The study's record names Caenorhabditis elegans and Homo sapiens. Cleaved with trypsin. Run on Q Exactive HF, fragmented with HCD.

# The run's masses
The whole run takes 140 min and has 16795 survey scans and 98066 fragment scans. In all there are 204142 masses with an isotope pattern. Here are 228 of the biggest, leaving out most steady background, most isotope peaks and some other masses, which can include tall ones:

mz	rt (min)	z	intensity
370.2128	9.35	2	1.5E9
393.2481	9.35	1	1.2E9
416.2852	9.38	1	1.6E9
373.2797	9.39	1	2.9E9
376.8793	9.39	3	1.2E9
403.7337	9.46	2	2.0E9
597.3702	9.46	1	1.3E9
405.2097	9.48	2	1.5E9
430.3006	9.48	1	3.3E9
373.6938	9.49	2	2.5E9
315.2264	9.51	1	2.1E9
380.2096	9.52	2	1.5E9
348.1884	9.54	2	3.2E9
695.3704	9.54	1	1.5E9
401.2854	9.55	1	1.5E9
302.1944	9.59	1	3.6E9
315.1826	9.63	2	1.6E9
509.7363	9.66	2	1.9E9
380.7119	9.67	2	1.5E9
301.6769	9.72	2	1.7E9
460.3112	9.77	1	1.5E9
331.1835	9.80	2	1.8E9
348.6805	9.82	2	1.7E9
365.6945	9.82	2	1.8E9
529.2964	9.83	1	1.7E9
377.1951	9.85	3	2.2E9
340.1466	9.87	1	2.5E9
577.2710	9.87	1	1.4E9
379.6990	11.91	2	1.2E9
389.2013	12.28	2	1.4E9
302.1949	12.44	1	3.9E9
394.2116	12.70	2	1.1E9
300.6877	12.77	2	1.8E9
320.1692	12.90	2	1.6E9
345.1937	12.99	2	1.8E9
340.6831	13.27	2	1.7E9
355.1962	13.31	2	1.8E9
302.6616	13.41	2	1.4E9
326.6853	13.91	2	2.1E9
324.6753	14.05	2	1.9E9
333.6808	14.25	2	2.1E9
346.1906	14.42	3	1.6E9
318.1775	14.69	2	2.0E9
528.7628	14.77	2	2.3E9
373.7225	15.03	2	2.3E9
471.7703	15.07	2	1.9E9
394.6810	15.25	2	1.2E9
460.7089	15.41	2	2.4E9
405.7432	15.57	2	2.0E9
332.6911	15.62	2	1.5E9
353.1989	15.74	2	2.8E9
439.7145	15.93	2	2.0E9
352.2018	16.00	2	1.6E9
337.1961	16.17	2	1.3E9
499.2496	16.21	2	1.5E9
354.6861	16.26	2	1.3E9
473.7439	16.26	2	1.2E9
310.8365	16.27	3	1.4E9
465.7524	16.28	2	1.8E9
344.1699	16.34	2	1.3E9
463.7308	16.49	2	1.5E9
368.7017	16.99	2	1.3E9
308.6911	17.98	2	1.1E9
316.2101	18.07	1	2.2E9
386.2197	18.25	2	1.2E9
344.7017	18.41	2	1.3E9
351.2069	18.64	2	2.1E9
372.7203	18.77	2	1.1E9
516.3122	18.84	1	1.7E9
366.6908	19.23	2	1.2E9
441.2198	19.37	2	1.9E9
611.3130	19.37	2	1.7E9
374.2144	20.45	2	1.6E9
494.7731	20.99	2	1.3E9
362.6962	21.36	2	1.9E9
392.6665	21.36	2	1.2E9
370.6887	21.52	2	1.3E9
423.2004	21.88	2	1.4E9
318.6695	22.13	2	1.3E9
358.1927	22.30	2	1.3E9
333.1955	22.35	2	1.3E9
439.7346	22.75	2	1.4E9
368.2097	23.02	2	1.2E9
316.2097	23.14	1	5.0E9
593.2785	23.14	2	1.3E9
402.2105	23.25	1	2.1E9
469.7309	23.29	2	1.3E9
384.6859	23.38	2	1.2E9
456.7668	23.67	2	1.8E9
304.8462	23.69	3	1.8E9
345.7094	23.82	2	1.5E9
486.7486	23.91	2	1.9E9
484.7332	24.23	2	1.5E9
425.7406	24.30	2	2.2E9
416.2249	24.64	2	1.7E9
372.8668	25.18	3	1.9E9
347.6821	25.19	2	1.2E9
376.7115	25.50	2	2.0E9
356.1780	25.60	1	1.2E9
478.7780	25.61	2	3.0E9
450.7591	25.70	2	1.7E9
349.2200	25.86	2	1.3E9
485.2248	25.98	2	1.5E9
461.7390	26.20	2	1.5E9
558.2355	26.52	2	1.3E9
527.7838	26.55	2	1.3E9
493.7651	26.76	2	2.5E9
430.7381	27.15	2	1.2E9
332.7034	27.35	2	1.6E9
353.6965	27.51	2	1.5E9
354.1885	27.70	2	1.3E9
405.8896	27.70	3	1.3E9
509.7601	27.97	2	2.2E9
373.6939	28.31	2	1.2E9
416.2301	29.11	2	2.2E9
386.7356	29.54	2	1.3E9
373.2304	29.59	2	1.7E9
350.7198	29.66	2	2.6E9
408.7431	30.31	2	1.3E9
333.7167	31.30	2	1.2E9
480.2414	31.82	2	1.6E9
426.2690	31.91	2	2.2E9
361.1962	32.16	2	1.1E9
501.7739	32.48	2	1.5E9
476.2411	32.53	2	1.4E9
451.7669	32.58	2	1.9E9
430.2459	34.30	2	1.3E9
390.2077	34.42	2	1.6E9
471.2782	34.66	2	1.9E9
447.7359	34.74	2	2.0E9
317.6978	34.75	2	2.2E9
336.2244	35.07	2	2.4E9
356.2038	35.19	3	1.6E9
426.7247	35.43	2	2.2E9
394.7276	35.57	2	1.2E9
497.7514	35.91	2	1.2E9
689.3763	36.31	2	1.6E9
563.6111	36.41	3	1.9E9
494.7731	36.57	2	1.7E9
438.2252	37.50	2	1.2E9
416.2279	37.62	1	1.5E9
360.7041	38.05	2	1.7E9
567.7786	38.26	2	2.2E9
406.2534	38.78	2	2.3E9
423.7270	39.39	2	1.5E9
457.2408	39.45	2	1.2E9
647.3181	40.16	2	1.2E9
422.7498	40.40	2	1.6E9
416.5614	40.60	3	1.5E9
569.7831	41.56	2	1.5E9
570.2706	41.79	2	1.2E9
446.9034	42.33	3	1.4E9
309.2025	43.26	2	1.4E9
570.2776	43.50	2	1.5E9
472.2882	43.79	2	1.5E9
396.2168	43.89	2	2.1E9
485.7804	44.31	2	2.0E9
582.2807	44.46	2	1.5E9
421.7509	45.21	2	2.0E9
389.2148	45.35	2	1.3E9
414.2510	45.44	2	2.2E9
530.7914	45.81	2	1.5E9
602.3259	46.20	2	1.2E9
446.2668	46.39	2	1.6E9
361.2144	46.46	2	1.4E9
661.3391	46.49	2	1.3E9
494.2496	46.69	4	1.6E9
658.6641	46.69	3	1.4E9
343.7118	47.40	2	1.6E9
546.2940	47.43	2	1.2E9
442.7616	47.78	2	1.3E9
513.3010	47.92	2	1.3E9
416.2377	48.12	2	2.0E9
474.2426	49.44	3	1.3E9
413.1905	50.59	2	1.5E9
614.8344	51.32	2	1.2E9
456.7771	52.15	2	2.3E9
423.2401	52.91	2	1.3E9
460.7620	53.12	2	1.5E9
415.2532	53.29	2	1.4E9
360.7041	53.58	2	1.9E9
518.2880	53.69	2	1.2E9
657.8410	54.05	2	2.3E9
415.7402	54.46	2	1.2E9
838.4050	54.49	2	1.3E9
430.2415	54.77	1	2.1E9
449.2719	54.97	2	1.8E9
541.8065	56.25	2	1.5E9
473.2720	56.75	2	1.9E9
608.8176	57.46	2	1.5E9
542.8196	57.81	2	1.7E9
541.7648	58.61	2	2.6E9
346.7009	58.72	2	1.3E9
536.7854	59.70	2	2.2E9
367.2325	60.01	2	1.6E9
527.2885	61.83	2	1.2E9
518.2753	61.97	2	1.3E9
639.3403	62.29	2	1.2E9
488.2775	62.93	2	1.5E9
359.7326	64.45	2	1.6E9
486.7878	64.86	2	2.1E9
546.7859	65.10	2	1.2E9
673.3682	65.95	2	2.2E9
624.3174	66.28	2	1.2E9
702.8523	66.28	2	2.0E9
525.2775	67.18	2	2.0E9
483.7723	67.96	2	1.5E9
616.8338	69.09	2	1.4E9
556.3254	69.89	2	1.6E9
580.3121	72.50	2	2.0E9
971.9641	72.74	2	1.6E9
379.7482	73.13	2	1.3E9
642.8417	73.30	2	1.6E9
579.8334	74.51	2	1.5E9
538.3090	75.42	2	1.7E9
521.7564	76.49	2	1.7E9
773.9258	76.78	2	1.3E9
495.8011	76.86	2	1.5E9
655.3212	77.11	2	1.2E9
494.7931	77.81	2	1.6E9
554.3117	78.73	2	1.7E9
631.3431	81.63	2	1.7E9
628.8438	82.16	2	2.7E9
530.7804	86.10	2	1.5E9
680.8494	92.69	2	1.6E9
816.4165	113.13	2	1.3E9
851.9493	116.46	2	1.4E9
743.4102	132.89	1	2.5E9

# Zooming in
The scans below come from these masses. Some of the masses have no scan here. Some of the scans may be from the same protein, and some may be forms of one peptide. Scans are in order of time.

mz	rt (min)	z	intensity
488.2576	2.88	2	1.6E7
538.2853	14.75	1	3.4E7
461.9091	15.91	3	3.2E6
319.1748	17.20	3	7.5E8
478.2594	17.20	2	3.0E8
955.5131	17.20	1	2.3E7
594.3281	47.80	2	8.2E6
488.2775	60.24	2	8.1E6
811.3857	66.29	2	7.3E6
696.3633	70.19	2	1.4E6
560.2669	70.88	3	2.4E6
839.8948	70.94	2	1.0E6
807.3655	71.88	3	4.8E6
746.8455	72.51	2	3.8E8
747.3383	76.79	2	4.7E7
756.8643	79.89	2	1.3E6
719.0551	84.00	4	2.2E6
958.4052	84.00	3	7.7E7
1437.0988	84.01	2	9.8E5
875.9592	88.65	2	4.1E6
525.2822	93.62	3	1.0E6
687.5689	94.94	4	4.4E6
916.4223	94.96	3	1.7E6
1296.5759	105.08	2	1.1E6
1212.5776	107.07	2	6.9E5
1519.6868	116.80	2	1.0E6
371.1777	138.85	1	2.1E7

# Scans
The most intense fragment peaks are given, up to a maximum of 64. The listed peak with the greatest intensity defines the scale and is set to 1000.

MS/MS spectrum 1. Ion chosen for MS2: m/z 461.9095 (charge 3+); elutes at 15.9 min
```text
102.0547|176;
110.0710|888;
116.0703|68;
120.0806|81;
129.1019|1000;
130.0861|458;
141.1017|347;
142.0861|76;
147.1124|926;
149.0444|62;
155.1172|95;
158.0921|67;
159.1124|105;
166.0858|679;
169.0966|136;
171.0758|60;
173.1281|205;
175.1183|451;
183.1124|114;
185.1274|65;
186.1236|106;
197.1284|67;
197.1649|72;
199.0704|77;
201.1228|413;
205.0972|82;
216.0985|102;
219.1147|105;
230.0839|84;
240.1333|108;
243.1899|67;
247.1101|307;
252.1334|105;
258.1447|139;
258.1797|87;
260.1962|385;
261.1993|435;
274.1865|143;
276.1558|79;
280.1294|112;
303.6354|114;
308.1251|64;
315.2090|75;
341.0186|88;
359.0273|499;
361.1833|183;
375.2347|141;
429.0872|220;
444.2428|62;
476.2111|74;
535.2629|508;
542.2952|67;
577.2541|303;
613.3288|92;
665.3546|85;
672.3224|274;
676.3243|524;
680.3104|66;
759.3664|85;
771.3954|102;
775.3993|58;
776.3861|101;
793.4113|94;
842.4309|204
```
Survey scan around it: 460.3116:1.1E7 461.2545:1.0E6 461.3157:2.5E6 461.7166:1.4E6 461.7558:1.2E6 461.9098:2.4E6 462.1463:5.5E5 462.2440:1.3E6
Matched peaks:
* 102.0547 = E immonium
* 110.0710 = H immonium
* 158.0921 = y1-NH3
* 175.1183 = y1
* 216.0985 = a2
* 274.1865 = y2
* 375.2347 = y3
* 535.2629 = y4
* 542.2952 = b4
* 613.3288 = b5
* 672.3224 = y5
* 771.3954 = y6
* 842.4309 = y7
Match: NEK[Carbamidomethyl]IAVHC[Carbamidomethyl]TVR
Confidence in the match: tentative, 60%
Other possibilities: [Carbamidomethyl]-NEKIAVHC[Carbamidomethyl]TVR [doubtful, 10%]; none of these [doubtful, 30%]
Source protein: Large ribosomal subunit protein uL5 (RPL11, P62913, Homo sapiens) (or a close relative), if the peptide is right

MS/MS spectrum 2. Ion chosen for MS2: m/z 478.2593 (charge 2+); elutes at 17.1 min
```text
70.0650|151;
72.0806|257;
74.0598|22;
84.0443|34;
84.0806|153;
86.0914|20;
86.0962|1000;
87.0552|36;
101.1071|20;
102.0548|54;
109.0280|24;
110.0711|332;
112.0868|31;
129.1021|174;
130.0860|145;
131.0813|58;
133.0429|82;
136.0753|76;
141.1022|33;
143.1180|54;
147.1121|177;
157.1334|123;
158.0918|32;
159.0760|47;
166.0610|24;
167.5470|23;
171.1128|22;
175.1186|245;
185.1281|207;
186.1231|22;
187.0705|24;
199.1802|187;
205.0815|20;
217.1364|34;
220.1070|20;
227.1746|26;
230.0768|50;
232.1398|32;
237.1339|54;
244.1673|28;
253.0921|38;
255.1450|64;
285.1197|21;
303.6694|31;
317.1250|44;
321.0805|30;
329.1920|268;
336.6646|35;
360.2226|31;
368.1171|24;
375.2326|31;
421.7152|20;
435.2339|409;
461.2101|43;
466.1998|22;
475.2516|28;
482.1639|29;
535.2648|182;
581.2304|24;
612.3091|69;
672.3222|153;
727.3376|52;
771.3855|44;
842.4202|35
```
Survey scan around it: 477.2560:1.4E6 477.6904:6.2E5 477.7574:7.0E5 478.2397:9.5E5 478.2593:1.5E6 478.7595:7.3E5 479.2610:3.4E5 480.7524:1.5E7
Matched peaks:
* 72.0806 = V immonium
* 74.0598 = T immonium
* 86.0962 = L/I immonium
* 110.0711 = H immonium
* 112.0868 = R-NH3 immonium
* 133.0429 = C(cam) immonium
* 143.1180 = int AV-CO
* 157.1334 = a2
* 158.0918 = y1-NH3
* 171.1128 = int AV
* 175.1186 = y1
* 185.1281 = b2
* 237.1339 = int VH
* 336.6646 = y5^2
* 375.2326 = y3
* 421.7152 = y7^2
* 535.2648 = y4
* 672.3222 = y5
* 771.3855 = y6
* 842.4202 = y7
Match: IAVHC[Carbamidomethyl]TVR
Confidence in the match: confident, 99%
Other possibilities: none close
Source protein: Large ribosomal subunit protein uL5 (RPL11, P62913, Homo sapiens) (or a close relative)

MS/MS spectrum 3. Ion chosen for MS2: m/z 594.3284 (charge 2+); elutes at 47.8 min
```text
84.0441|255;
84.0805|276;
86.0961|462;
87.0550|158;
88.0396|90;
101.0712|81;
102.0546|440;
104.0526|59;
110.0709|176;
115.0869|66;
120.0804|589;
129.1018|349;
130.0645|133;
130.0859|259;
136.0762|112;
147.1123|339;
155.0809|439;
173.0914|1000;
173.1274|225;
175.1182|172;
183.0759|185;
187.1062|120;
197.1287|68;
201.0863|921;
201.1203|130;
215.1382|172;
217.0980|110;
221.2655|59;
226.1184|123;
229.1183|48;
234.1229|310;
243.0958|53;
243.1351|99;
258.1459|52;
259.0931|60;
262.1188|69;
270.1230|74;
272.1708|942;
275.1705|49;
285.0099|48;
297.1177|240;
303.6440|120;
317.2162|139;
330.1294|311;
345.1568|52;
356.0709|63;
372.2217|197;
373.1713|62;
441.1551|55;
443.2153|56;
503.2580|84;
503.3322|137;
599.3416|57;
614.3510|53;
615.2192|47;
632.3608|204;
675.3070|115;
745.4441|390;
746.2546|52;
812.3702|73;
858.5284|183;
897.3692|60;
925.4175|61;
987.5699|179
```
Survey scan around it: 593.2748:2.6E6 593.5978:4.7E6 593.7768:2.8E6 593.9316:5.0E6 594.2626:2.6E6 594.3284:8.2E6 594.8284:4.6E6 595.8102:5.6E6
Matched peaks:
* 84.0441 = E-H2O immonium
* 84.0805 = K-NH3 immonium
* 86.0961 = L/I immonium
* 102.0546 = E immonium
* 129.1018 = y1-H2O
* 130.0859 = y1-NH3
* 147.1123 = y1
* 173.0914 = a2
* 183.0759 = b2-H2O
* 201.0863 = b2
* 317.2162 = y3
* 330.1294 = b3
* 373.1713 = int EK[Carboxymethyl]G
* 443.2153 = b4
* 614.3510 = y5-H2O
* 632.3608 = y5
* 745.4441 = y6
* 858.5284 = y7
* 987.5699 = y8
Match: AEEILEK[Carboxymethyl]GLK
Confidence in the match: leaning, 75%
Other possibilities: none of these [doubtful, 25%]
Source protein: Large ribosomal subunit protein uL5 (RPL11, P62913, Homo sapiens) (or a close relative), if the peptide is right

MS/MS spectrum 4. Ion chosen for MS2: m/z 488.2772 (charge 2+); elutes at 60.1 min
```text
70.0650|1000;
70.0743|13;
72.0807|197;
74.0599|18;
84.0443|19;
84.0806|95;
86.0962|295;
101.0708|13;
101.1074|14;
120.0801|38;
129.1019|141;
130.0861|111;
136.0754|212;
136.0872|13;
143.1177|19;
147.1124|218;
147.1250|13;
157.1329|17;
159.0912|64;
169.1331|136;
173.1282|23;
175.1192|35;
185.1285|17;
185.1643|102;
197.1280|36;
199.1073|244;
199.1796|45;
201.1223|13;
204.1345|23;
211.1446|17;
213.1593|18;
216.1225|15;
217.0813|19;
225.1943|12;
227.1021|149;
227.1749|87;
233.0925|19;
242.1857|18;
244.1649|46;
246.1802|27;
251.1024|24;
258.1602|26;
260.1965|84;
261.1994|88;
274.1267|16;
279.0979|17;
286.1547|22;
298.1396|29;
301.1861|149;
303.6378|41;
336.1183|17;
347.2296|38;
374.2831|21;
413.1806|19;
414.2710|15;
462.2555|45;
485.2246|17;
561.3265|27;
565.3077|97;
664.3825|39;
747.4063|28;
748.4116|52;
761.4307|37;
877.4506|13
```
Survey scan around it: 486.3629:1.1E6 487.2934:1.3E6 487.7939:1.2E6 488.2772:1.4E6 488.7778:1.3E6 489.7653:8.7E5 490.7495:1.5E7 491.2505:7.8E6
Matched peaks:
* 70.0650 = P immonium
* 84.0806 = K-NH3 immonium
* 86.0962 = L/I immonium
* 101.1074 = K immonium
* 129.1019 = y1-H2O
* 130.0861 = y1-NH3
* 136.0754 = Y immonium
* 147.1124 = y1
* 199.1796 = int II-CO
* 204.1345 = y2
* 211.1446 = int LP
* 227.1749 = int II
* 251.1024 = a2
* 279.0979 = b2
* 301.1861 = y3
* 336.1183 = b3
* 414.2710 = y4
Match: YDGIILPGK
Confidence in the match: confident, 98%
Other possibilities: none close
Source protein: Large ribosomal subunit protein uL5 (RPL11, P62913, Homo sapiens)

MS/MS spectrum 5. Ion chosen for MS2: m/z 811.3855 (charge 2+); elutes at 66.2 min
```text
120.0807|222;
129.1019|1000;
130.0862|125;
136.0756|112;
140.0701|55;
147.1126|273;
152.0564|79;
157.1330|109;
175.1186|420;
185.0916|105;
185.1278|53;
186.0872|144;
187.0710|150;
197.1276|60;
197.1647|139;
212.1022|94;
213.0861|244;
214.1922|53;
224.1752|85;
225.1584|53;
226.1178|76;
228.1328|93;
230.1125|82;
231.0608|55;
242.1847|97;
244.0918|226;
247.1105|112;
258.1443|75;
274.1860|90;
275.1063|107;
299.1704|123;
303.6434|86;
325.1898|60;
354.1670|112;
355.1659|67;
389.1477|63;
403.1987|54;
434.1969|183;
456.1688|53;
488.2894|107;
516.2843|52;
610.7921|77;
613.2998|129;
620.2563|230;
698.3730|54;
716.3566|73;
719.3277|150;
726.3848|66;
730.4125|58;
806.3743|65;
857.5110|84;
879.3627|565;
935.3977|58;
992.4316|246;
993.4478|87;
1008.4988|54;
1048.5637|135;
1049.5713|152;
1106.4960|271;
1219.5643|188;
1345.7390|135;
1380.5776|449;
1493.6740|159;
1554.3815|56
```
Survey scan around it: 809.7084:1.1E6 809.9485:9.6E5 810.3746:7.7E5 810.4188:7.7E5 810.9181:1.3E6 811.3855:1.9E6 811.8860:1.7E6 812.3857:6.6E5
Matched peaks: no assignments
Match: unidentified

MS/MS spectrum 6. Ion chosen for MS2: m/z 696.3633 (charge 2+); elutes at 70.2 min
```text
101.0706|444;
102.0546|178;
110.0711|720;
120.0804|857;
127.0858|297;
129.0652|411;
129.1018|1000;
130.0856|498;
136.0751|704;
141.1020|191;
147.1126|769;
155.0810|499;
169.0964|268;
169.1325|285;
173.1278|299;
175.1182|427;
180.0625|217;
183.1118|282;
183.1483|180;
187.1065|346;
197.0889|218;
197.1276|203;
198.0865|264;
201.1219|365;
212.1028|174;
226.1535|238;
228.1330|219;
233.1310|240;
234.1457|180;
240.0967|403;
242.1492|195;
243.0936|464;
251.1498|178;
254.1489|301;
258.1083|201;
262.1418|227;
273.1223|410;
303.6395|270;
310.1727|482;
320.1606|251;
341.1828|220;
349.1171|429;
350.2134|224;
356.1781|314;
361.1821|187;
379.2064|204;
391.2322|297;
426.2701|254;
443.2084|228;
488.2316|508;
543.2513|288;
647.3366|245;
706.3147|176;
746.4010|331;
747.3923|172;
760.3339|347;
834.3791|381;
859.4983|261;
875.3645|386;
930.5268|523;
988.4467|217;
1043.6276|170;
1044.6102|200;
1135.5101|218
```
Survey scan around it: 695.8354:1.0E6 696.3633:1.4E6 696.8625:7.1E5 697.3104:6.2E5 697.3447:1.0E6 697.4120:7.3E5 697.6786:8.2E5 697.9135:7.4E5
Matched peaks:
* 129.1018 = y1-H2O
* 130.0856 = y1-NH3
* 147.1126 = y1
* 234.1457 = y2
* 349.1171 = b3
* 647.3366 = y6
* 746.4010 = y7
* 859.4983 = y8
* 930.5268 = y9
* 1043.6276 = y10
Match: NSM[Oxidation]IALVDNLASK
Confidence in the match: confident, 99%
Other possibilities: none close
Source protein: Unconventional myosin-Id (MYO1D, O94832, Homo sapiens)

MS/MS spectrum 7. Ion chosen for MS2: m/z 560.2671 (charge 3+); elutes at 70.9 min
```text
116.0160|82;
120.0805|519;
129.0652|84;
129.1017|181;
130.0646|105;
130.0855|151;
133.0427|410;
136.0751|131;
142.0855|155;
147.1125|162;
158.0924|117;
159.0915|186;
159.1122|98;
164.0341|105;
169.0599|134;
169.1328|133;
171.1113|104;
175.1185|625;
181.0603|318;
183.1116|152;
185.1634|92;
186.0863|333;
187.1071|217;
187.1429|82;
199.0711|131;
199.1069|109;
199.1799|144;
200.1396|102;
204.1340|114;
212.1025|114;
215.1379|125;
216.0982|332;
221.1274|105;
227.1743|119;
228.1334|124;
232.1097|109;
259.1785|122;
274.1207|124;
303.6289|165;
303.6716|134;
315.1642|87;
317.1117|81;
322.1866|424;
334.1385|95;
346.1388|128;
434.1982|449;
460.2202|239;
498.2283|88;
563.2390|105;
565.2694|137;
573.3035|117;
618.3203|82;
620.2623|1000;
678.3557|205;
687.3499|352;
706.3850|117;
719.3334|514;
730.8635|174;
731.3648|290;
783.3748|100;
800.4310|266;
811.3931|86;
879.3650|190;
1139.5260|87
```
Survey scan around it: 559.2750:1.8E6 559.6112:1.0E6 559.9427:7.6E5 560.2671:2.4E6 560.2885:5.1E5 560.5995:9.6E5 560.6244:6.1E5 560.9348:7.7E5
Matched peaks:
* 133.0427 = C(cam) immonium
* 142.0855 = b2-NH3^2
* 158.0924 = y1-NH3
* 159.1122 = a1
* 175.1185 = y1
* 434.1982 = y4
* 460.2202 = b3
* 563.2390 = y5
* 573.3035 = b4
* 620.2623 = y6
* 687.3499 = b5
* 719.3334 = y7
* 800.4310 = b6
* 879.3650 = y8
Match: K[Carboxymethyl]LC[Carbamidomethyl]LNIC[Carbamidomethyl]VGESGDR
Confidence in the match: leaning, 75%
Other possibilities: none of these [doubtful, 25%]
Source protein: Large ribosomal subunit protein uL5 (RPL11, P62913, Homo sapiens) (or a close relative), if the peptide is right

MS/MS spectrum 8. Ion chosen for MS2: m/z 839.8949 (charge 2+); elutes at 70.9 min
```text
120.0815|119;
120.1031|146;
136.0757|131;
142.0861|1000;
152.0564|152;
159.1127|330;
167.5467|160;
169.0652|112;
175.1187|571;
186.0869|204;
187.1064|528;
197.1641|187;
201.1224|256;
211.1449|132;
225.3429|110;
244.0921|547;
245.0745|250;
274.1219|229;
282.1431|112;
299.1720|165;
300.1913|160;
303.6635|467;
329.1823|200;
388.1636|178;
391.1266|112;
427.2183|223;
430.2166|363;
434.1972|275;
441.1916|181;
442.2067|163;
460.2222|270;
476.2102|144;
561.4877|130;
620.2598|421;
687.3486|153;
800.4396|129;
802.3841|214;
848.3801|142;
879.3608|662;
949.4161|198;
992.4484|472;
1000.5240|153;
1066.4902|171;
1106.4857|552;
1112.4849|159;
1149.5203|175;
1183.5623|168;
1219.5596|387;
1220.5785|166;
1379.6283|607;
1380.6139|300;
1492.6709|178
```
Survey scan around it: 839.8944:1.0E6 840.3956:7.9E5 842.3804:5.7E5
Matched peaks:
* 159.1127 = a1
* 175.1187 = y1
* 300.1913 = b2
* 388.1636 = int C[Carbamidomethyl]LN
* 434.1972 = y4
* 442.2067 = b3-H2O
* 460.2222 = b3
* 620.2598 = y6
* 687.3486 = b5
* 800.4396 = b6
* 879.3608 = y8
* 992.4484 = y9
* 1106.4857 = y10
* 1219.5596 = y11
* 1379.6283 = y12
* 1492.6709 = y13
Match: K[Carboxymethyl]LC[Carbamidomethyl]LNIC[Carbamidomethyl]VGESGDR
Confidence in the match: leaning, 75%
Other possibilities: none of these [doubtful, 25%]
Source protein: Large ribosomal subunit protein uL5 (RPL11, P62913, Homo sapiens) (or a close relative), if the peptide is right

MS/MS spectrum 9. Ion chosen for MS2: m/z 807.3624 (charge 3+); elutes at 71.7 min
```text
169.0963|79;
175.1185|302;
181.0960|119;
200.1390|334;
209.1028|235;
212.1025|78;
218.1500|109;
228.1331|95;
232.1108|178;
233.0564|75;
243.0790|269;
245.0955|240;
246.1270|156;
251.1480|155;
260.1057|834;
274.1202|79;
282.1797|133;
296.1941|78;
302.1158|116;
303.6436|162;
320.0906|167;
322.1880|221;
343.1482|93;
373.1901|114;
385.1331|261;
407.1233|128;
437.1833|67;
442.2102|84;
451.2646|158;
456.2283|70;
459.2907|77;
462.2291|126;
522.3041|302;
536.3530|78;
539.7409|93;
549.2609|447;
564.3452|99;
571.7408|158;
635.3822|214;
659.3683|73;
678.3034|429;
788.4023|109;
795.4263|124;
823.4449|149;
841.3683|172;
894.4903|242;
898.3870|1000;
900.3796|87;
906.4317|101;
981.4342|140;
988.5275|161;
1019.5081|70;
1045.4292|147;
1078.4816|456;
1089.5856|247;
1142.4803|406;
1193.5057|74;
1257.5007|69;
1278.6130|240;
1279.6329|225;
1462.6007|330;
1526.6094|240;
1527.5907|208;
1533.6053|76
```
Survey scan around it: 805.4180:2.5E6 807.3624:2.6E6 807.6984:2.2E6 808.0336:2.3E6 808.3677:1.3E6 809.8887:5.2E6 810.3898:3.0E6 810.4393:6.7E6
Matched peaks:
* 169.0963 = int AP
* 175.1185 = y1
* 209.1028 = int HA
* 232.1108 = a2
* 245.0955 = int PM[Oxidation]
* 246.1270 = int C[Carbamidomethyl]I-CO
* 251.1480 = int LH
* 260.1057 = b2
* 274.1202 = int C[Carbamidomethyl]I
* 302.1158 = int PM[Oxidation]G
* 322.1880 = int LHA
* 373.1901 = b3
* 385.1331 = int PGDD
* 442.2102 = b4-H2O
* 451.2646 = int SILH
* 462.2291 = y4
* 539.7409 = y10-CH4SO^2
* 549.2609 = y5
* 571.7408 = y10^2
* 678.3034 = y6
* 823.4449 = b7
* 841.3683 = y7
* 894.4903 = b8
* 898.3870 = y8
* 1045.4292 = y9
* 1078.4816 = y10-CH4SO
* 1142.4803 = y10
* 1193.5057 = y11-CH4SO
* 1257.5007 = y11
* 1278.6130 = b12
* 1462.6007 = y14-CH4SO
* 1526.6094 = y14
Match: VC[Carbamidomethyl]ISILHAPGDDPM[Oxidation]GYESSAER
Confidence in the match: confident, 99%
Other possibilities: none close
Source protein: Ubiquitin-conjugating enzyme E2 G2 (UBE2G2, P60604, Homo sapiens)

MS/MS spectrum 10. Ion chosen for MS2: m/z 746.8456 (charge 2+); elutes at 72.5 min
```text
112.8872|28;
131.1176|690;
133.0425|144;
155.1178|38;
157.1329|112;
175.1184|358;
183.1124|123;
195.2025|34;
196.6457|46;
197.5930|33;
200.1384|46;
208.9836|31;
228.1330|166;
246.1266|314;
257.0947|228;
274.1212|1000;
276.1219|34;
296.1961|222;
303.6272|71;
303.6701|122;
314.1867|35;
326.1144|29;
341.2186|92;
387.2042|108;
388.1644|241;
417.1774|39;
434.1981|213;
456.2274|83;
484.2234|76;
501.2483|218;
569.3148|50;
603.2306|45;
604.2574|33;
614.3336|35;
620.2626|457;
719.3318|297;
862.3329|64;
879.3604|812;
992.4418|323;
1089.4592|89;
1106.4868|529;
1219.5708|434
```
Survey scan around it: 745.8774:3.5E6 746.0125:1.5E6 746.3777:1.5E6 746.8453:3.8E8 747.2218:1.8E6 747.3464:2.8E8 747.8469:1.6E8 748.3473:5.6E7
Matched peaks:
* 133.0425 = C(cam) immonium
* 175.1184 = y1
* 200.1384 = int LN-CO
* 228.1330 = int LN
* 246.1266 = a2
* 274.1212 = b2
* 341.2186 = int LNI
* 387.2042 = b3
* 388.1644 = int C[Carbamidomethyl]LN
* 434.1981 = y4
* 484.2234 = b4-NH3
* 501.2483 = b4
* 603.2306 = y6-NH3
* 614.3336 = b5
* 620.2626 = y6
* 719.3318 = y7
* 862.3329 = y8-NH3
* 879.3604 = y8
* 992.4418 = y9
* 1089.4592 = y10-NH3
* 1106.4868 = y10
* 1219.5708 = y11
Match: LC[Carbamidomethyl]LNIC[Carbamidomethyl]VGESGDR
Confidence in the match: confident, 99%
Other possibilities: none close
Source protein: Large ribosomal subunit protein uL5 (RPL11, P62913, Homo sapiens) (or a close relative)

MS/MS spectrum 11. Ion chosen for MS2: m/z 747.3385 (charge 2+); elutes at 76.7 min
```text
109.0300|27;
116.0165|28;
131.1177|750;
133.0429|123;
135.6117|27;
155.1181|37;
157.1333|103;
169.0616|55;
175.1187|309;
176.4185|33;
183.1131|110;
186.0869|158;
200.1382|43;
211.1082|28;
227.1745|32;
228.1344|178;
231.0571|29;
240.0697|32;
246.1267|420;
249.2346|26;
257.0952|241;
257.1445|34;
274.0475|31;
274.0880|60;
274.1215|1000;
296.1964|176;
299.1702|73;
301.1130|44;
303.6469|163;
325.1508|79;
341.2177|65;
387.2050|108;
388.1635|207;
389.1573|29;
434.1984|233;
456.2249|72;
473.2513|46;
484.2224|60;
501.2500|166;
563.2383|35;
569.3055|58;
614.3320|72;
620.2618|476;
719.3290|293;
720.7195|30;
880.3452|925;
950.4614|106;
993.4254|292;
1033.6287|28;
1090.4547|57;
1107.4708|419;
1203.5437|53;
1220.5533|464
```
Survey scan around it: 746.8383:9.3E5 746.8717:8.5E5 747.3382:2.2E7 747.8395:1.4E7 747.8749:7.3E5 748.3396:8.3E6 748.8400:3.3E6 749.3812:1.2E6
Matched peaks: no assignments
Match: none found

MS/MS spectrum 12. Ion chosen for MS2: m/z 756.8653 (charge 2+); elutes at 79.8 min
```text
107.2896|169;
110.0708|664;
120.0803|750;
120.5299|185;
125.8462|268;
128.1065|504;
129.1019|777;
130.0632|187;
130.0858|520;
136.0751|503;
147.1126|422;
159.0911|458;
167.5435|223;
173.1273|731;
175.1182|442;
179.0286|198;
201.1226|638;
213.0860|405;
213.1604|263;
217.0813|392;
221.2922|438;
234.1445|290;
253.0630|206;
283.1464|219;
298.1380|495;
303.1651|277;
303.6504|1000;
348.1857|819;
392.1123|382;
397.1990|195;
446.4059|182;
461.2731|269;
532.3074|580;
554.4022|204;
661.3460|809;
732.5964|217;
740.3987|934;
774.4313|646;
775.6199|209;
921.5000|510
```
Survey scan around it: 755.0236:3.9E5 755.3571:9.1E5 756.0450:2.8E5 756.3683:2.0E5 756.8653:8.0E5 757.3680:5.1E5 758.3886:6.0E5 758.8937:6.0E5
Matched peaks:
* 120.0803 = F immonium
* 129.1019 = y1-H2O
* 130.0858 = y1-NH3
* 147.1126 = y1
* 173.1273 = a2
* 201.1226 = b2
* 217.0813 = int TD
* 234.1445 = y2
* 298.1380 = b3-H2O
* 348.1857 = y3
* 392.1123 = int DEM[Oxidation]
* 461.2731 = y4
* 532.3074 = y5
* 661.3460 = y6
* 774.4313 = y7
* 921.5000 = y8
Match: VTDEM[Oxidation]FLEALNSK
Confidence in the match: confident, 99%
Other possibilities: none close
Source protein: Unconventional myosin-Id (MYO1D, O94832, Homo sapiens)

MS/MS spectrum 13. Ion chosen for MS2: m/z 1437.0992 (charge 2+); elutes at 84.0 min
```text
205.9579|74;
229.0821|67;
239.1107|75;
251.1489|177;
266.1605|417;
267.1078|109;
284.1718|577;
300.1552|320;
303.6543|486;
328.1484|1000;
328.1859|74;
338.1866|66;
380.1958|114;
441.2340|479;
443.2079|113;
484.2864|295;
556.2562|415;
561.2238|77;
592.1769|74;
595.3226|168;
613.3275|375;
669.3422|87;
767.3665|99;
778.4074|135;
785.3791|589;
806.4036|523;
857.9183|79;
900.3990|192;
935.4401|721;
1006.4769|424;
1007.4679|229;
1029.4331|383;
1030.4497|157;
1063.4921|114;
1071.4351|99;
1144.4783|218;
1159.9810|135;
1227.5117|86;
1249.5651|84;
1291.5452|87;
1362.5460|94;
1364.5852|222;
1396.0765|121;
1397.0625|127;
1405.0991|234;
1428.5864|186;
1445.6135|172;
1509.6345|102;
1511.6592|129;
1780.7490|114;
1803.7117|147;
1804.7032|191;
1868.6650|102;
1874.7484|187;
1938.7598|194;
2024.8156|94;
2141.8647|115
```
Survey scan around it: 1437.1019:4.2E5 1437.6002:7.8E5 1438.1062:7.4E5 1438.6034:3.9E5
Matched peaks:
* 229.0821 = b2
* 239.1107 = int HE-CO
* 251.1489 = int LH
* 266.1605 = y2-H2O
* 267.1078 = int HE
* 284.1718 = y2
* 300.1552 = a3
* 328.1484 = b3
* 328.1859 = int DVL
* 441.2340 = b4
* 484.2864 = y4
* 556.2562 = b5
* 595.3226 = y5-H2O
* 613.3275 = y5
* 669.3422 = b6
* 767.3665 = y7-H2O
* 778.4074 = a7
* 785.3791 = y7
* 806.4036 = b7
* 900.3990 = y8
* 935.4401 = b8
* 1006.4769 = b9
* 1029.4331 = y9
* 1063.4921 = b10
* 1144.4783 = y10
* 1227.5117 = y11-CH4SO
* 1249.5651 = b12
* 1362.5460 = y12
* 1364.5852 = b13
* 1405.0991 = p-CH4SO^2
* 1428.5864 = p-NH3^2
* 1445.6135 = y13-CH4SO
* 1509.6345 = y13
* 1511.6592 = b14
* 1780.7490 = b17-CH4SO
* 1874.7484 = y18-CH4SO
* 1938.7598 = y18
* 2024.8156 = b19-CH4SO
Match: [Acetyl]-ADVLDLHEAGGEDFAM[Oxidation]DEDGDESIHK
Confidence in the match: confident, 99%
Other possibilities: none close
Source protein: RNA-binding protein 8A (RBM8A, Q9Y5S9, Homo sapiens)

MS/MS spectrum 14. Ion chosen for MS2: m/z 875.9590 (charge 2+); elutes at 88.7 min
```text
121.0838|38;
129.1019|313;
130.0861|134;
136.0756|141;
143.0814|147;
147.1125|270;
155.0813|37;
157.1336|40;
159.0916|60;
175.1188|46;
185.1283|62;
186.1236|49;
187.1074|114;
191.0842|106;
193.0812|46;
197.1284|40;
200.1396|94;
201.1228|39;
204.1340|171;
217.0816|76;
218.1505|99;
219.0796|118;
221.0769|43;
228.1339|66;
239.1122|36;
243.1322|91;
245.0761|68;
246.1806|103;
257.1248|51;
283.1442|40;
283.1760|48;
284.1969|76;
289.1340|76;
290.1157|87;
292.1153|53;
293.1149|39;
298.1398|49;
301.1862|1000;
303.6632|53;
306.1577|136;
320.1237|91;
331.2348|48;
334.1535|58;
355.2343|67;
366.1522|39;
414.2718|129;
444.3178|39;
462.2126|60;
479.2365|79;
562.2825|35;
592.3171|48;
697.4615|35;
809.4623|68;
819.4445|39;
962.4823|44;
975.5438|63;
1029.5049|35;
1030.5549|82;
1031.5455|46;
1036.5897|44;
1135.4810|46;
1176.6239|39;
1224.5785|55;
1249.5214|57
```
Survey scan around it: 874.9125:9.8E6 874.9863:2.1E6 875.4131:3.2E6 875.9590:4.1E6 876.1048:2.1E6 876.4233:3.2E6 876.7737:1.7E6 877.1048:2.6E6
Compared with scan 4, this peptide measures about 775.36 Da heavier. The peaks in common include scan 4's y1, y2, y3 and y4.
Matched peaks:
* 129.1019 = y1-H2O
* 130.0861 = y1-NH3
* 136.0756 = Y immonium
* 147.1125 = y1
* 155.0813 = int PG
* 159.0916 = W immonium
* 186.1236 = y2-H2O
* 187.1074 = y2-NH3
* 204.1340 = y2
* 257.1248 = int QQ
* 283.1760 = y3-H2O
* 284.1969 = int GII
* 301.1862 = y3
* 306.1577 = a2
* 334.1535 = b2
* 414.2718 = y4
* 462.2126 = b3
* 697.4615 = y7
* 975.5438 = y9
* 1224.5785 = b9
Match: WFQQK[Carboxymethyl]YDGIILPGK
Confidence in the match: leaning, 70%
Other possibilities: none of these [doubtful, 30%]
Source protein: Large ribosomal subunit protein uL5 (RPL11, P62913, Homo sapiens), if the peptide is right

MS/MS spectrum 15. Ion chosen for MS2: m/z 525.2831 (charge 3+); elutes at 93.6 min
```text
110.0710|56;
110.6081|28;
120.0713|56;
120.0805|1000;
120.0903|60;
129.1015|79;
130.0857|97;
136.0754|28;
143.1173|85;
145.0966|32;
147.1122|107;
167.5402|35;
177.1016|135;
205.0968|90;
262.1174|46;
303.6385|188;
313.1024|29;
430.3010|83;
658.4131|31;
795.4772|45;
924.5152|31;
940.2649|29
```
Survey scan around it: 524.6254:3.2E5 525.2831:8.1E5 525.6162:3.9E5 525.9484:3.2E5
Matched peaks:
* 110.0710 = H immonium
* 120.0805 = F immonium
* 129.1015 = y1-H2O
* 130.0857 = y1-NH3
* 147.1122 = y1
* 177.1016 = a2
* 205.0968 = b2
* 262.1174 = int GFG
* 430.3010 = y4
* 658.4131 = y6
* 795.4772 = y7
* 924.5152 = y8
Match: FGFGIQEHIDLGIK
Confidence in the match: fairly confident, 90%
Other possibilities: none close
Source protein: Large ribosomal subunit protein uL5 (RPL11, P62913, Homo sapiens)

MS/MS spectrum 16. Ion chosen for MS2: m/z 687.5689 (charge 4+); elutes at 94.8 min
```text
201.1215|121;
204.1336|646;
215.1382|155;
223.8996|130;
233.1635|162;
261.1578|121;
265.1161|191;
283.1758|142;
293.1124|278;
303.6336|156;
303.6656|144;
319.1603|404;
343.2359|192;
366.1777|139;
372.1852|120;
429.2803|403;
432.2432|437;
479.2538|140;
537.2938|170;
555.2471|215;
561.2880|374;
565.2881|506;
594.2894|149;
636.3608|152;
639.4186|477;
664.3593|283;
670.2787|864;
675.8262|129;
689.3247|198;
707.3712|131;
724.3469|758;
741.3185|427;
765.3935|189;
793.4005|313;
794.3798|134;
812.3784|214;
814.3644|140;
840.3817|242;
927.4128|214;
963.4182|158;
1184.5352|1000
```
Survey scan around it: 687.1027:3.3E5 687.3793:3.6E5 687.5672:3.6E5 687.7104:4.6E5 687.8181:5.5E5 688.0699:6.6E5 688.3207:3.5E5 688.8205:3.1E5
Matched peaks:
* 204.1336 = y2
* 265.1161 = int YE-CO
* 293.1124 = int YE
* 319.1603 = y3
* 432.2432 = y4
* 537.2938 = a5
* 555.2471 = int PRDAD
* 561.2880 = y5
* 565.2881 = b5
* 636.3608 = a6
* 664.3593 = b6
* 670.2787 = int PRDADD
* 724.3469 = y6
* 793.4005 = b7
* 812.3784 = b14^2
* 927.4128 = b16^2
* 1184.5352 = b10
Match: RGFGFVEFEDPRDADDAVYELDGK
Confidence in the match: fairly confident, 90%
Other possibilities: none close
Source protein: Serine/arginine-rich splicing factor 5 (SRSF5, Q13243, Homo sapiens)

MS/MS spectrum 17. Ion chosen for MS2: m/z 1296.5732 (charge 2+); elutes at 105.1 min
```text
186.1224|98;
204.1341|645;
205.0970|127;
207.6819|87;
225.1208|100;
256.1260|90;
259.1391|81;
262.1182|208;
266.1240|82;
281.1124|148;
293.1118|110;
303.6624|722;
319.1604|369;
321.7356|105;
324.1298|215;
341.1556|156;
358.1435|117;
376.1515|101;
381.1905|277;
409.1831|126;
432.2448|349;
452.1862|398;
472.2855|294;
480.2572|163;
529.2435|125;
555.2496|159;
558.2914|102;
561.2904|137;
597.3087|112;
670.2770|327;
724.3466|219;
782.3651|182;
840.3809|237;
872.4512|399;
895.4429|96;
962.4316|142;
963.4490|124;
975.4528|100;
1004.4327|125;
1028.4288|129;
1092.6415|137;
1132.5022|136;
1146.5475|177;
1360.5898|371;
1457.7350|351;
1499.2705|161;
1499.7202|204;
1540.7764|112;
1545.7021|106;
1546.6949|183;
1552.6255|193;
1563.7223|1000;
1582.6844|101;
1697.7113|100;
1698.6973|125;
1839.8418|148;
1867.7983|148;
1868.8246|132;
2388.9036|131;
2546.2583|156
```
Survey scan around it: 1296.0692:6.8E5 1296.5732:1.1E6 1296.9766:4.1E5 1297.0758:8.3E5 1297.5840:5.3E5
Matched peaks:
* 186.1224 = y2-H2O
* 204.1341 = y2
* 205.0970 = b2
* 262.1182 = b3
* 319.1604 = y3
* 381.1905 = a4
* 409.1831 = b4
* 432.2448 = y4
* 555.2496 = int PRDAD
* 561.2904 = y5
* 670.2770 = int PRDADD
* 724.3466 = y6
* 782.3651 = y14^2
* 1028.4288 = b9
* 1545.7021 = y14-H2O
* 1546.6949 = y14-NH3
* 1563.7223 = y14
* 1582.6844 = b14
* 1697.7113 = b15
* 1867.7983 = b17
Match: GFGFVEFEDPRDADDAVYELDGK at M+1
Confidence in the match: fairly confident, 90%
Other possibilities: none close
Source protein: Serine/arginine-rich splicing factor 5 (SRSF5, Q13243, Homo sapiens)

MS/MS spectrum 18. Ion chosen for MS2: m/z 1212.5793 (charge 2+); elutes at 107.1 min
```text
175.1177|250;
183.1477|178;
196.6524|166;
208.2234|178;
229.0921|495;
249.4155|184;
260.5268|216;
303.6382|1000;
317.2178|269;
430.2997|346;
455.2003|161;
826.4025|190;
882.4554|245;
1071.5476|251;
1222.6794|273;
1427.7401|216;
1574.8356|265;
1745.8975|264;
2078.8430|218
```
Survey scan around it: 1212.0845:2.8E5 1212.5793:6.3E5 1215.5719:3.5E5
Matched peaks:
* 229.0921 = b2
* 317.2178 = y3
* 430.2997 = y4
* 1222.6794 = y11
Match: NNFSDTGNFGFGIQEHIDLGIK at M+1
Confidence in the match: tentative, 40%
Other possibilities: NNFSDTGN[Deamidated]FGFGIQEHIDLGIK [doubtful, 5%]; NNFSDTGNFGFGIQ[Deamidated]EHIDLGIK [doubtful, 5%]; none of these [tentative, 50%]
Source protein: Large ribosomal subunit protein uL5 (RPL11, P62913, Homo sapiens), if the peptide is right

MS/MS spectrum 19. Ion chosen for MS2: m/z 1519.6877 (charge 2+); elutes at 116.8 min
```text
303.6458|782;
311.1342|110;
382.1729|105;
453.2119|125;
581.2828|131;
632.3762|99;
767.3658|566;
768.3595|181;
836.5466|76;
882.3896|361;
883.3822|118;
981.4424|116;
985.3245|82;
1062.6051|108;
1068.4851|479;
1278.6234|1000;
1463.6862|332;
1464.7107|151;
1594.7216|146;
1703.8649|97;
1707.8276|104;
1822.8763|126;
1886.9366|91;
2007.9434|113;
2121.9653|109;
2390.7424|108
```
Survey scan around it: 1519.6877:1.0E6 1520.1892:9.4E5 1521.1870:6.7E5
Matched peaks:
* 311.1342 = b3-H2O
* 382.1729 = b4-H2O
* 453.2119 = b5-H2O
* 581.2828 = y4
* 767.3658 = y5
* 882.3896 = y6
* 981.4424 = y7
* 1068.4851 = y8
* 1278.6234 = y10
* 1463.6862 = y12
* 1594.7216 = y13
* 1707.8276 = y14
* 1822.8763 = y15
* 2007.9434 = y17
* 2121.9653 = y18
Match: EAQAAM[Oxidation]EGLNGQDLMGQPISVDWC[Carbamidomethyl]FVR
Confidence in the match: fairly confident, 90%
Other possibilities: none close
Source protein: RNA-binding protein 8A (RBM8A, Q9Y5S9, Homo sapiens)

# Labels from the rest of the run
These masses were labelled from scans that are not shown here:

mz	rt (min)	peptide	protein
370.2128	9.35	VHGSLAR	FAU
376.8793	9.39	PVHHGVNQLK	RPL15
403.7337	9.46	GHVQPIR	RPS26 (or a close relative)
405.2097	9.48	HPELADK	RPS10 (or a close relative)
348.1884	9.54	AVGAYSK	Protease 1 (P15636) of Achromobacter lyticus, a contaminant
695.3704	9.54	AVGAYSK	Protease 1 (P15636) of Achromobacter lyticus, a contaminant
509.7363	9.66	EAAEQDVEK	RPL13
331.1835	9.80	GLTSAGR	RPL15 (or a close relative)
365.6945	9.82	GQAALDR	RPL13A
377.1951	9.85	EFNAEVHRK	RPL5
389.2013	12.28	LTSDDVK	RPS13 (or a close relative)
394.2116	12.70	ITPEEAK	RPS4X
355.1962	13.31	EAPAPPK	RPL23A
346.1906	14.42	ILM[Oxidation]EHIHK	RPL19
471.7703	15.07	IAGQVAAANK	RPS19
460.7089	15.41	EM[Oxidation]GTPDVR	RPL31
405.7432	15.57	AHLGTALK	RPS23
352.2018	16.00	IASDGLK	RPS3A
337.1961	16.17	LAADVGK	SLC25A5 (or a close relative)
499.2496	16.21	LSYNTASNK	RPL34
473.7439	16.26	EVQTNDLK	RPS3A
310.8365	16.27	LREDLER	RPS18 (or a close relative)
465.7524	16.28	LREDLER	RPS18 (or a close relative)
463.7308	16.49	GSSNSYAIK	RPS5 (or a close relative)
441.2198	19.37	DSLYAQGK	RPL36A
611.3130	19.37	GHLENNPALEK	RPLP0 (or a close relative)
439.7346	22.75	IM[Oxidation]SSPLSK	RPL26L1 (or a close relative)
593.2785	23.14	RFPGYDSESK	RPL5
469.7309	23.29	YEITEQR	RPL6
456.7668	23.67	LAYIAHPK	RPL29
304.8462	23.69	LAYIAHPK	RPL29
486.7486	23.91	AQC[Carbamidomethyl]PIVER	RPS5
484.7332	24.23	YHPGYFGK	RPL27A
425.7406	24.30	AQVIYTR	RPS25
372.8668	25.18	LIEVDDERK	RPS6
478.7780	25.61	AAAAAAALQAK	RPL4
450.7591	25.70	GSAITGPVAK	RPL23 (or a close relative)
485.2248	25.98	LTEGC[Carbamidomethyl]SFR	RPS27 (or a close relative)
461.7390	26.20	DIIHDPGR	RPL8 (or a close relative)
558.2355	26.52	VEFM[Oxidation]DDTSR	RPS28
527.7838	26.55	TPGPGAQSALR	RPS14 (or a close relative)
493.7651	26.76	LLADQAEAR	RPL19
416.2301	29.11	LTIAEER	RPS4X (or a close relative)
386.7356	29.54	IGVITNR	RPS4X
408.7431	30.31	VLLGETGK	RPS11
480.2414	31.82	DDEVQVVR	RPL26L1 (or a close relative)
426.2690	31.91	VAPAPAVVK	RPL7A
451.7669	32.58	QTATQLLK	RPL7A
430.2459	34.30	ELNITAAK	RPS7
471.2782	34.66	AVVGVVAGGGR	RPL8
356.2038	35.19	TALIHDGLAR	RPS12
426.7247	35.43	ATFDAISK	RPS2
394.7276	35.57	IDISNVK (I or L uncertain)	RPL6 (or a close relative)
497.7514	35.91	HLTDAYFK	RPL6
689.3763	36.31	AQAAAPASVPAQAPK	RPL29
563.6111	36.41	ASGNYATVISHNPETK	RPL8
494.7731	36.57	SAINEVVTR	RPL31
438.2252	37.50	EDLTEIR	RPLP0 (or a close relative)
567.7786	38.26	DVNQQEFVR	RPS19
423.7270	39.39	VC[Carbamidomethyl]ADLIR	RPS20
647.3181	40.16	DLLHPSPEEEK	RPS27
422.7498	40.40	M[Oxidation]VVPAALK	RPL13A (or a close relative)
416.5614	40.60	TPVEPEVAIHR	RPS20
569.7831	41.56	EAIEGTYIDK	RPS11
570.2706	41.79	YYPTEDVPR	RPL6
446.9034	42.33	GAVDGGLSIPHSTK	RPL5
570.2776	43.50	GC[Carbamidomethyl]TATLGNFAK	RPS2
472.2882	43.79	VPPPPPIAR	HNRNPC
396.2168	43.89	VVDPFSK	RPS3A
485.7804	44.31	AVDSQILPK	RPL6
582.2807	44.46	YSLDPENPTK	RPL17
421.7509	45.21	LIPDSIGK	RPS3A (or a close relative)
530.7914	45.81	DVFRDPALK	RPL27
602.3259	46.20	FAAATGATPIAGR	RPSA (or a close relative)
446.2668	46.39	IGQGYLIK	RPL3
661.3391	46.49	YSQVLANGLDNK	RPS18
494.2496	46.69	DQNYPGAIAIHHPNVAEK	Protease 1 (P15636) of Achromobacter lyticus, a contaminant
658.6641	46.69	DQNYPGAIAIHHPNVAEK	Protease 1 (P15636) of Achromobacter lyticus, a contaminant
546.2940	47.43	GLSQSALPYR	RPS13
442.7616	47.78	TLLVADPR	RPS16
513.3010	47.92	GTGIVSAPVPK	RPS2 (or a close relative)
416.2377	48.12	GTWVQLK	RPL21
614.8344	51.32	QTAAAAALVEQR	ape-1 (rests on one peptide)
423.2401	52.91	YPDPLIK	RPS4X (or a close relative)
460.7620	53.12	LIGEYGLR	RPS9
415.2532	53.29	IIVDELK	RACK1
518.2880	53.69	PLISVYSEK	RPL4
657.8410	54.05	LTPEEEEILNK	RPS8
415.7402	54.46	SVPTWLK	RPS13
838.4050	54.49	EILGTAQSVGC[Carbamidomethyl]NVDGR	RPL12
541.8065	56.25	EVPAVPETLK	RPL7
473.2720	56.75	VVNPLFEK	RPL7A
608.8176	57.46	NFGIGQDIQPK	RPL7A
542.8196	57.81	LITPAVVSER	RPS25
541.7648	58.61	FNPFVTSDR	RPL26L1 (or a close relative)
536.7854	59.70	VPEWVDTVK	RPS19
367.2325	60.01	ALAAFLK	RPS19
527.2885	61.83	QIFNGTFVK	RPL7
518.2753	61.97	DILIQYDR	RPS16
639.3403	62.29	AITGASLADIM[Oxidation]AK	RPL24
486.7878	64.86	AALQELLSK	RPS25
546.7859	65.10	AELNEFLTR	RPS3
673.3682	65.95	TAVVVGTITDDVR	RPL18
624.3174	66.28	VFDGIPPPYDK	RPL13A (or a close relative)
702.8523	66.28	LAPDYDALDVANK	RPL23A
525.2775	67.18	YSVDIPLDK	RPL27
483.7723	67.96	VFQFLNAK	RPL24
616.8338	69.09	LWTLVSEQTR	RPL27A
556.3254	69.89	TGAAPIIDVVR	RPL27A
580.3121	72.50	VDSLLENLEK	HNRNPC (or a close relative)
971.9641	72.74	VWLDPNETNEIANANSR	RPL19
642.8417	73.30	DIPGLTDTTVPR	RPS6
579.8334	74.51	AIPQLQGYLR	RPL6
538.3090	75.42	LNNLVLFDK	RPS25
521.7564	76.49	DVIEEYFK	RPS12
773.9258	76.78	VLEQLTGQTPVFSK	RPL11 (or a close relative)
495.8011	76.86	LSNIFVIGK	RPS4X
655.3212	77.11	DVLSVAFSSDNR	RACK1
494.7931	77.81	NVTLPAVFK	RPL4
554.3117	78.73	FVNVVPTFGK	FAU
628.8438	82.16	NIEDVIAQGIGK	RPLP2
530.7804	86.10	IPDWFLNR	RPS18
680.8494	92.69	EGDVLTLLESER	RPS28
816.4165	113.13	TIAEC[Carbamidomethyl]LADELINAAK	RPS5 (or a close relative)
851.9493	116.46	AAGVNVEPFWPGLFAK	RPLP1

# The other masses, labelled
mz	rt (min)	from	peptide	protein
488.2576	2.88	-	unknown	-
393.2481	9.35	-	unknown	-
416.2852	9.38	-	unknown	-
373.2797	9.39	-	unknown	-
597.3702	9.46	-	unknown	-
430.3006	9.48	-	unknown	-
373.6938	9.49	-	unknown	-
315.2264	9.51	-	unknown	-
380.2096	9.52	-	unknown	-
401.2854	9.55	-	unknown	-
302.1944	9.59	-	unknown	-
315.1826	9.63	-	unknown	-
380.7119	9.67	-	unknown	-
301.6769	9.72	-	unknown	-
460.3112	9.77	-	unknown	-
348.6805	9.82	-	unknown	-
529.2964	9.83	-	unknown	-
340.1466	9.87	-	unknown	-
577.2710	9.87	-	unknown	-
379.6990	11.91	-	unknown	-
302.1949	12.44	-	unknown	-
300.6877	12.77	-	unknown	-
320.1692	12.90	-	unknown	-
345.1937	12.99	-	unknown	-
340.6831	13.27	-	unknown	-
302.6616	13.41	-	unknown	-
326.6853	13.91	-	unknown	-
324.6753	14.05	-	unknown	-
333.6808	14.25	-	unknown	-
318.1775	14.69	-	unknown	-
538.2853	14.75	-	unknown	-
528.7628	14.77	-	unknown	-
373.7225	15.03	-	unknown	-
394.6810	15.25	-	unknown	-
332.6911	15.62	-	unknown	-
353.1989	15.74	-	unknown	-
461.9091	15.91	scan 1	NEK[Carbamidomethyl]IAVHC[Carbamidomethyl]TVR (uncertain)	RPL11 (or a close relative), if the peptide is right
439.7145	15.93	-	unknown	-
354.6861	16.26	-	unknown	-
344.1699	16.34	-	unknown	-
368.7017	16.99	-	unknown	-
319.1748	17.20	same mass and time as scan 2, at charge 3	IAVHC[Carbamidomethyl]TVR	RPL11 (or a close relative)
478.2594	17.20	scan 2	IAVHC[Carbamidomethyl]TVR	RPL11 (or a close relative)
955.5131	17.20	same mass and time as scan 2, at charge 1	IAVHC[Carbamidomethyl]TVR	RPL11 (or a close relative)
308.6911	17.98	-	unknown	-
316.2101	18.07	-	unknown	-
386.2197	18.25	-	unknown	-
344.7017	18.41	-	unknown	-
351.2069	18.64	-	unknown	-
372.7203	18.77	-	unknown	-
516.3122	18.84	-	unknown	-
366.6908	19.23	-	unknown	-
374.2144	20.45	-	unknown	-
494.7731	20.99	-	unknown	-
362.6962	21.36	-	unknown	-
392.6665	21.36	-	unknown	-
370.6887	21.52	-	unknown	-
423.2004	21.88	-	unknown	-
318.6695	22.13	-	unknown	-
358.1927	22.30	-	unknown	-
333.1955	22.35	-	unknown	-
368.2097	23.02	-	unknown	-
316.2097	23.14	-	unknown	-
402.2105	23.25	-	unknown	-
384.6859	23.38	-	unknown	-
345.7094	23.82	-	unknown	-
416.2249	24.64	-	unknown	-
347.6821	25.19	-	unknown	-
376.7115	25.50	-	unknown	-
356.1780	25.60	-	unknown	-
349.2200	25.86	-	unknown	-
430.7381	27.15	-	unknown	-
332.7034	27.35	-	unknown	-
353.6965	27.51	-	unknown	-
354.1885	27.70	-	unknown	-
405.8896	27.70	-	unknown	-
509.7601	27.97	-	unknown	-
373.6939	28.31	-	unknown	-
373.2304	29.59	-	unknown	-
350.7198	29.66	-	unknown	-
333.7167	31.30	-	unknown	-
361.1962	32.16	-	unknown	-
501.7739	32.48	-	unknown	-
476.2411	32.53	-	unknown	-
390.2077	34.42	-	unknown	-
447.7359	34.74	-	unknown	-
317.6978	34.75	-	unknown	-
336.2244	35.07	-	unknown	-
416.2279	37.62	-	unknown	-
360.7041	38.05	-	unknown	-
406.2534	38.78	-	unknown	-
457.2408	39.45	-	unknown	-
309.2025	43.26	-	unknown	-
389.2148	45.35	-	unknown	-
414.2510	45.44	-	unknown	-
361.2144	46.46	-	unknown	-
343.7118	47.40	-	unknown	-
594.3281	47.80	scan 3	AEEILEK[Carboxymethyl]GLK (uncertain)	RPL11 (or a close relative), if the peptide is right
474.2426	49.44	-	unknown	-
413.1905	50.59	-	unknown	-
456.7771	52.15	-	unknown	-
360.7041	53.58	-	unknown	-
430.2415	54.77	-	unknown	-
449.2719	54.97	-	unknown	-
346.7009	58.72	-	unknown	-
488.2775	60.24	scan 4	YDGIILPGK	RPL11
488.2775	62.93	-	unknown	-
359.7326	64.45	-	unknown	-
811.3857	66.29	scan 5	unknown	-
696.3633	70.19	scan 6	NSM[Oxidation]IALVDNLASK	MYO1D
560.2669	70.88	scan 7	K[Carboxymethyl]LC[Carbamidomethyl]LNIC[Carbamidomethyl]VGESGDR (uncertain)	RPL11 (or a close relative), if the peptide is right
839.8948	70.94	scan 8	K[Carboxymethyl]LC[Carbamidomethyl]LNIC[Carbamidomethyl]VGESGDR (uncertain)	RPL11 (or a close relative), if the peptide is right
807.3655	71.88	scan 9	VC[Carbamidomethyl]ISILHAPGDDPM[Oxidation]GYESSAER	UBE2G2
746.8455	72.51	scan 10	LC[Carbamidomethyl]LNIC[Carbamidomethyl]VGESGDR	RPL11 (or a close relative)
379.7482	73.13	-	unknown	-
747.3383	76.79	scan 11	unknown	-
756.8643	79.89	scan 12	VTDEM[Oxidation]FLEALNSK	MYO1D
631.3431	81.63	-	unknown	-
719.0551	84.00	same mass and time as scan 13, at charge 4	[Acetyl]-ADVLDLHEAGGEDFAM[Oxidation]DEDGDESIHK	RBM8A
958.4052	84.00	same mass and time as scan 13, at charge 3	[Acetyl]-ADVLDLHEAGGEDFAM[Oxidation]DEDGDESIHK	RBM8A
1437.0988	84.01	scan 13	[Acetyl]-ADVLDLHEAGGEDFAM[Oxidation]DEDGDESIHK	RBM8A
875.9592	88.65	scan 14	WFQQK[Carboxymethyl]YDGIILPGK (uncertain)	RPL11, if the peptide is right
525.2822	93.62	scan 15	FGFGIQEHIDLGIK	RPL11
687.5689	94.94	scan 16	RGFGFVEFEDPRDADDAVYELDGK	SRSF5
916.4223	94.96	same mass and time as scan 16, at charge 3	RGFGFVEFEDPRDADDAVYELDGK	SRSF5
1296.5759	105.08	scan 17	GFGFVEFEDPRDADDAVYELDGK at M+1	SRSF5
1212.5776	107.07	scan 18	NNFSDTGNFGFGIQEHIDLGIK at M+1 (only a guess)	RPL11, if the peptide is right
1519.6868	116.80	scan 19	EAQAAM[Oxidation]EGLNGQDLMGQPISVDWC[Carbamidomethyl]FVR	RBM8A
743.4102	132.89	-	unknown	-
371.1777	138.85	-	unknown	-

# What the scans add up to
- Scans 2, 4, 10 and 15: 4 peptides of Large ribosomal subunit protein uL5 (RPL11, P62913, Homo sapiens). These scans cover residues 20-32, 68-75, 105-118 and 170-178 of its 178 residues. 2 of the peptides could also come from a close relative. Scans 1, 3, 7, 8, 14 and 18 may belong here too.
- Scans 6 and 12: 2 peptides of Unconventional myosin-Id (MYO1D, O94832, Homo sapiens). These scans cover residues 466-478 and 570-582 of its 1006 residues.
- Scans 13 and 19: 2 peptides of RNA-binding protein 8A (RBM8A, Q9Y5S9, Homo sapiens). These scans cover residues 2-27 and 126-152 of its 174 residues.
- Scans 16 and 17: 2 peptides of Serine/arginine-rich splicing factor 5 (SRSF5, Q13243, Homo sapiens). These scans cover residues 37-60 of its 272 residues.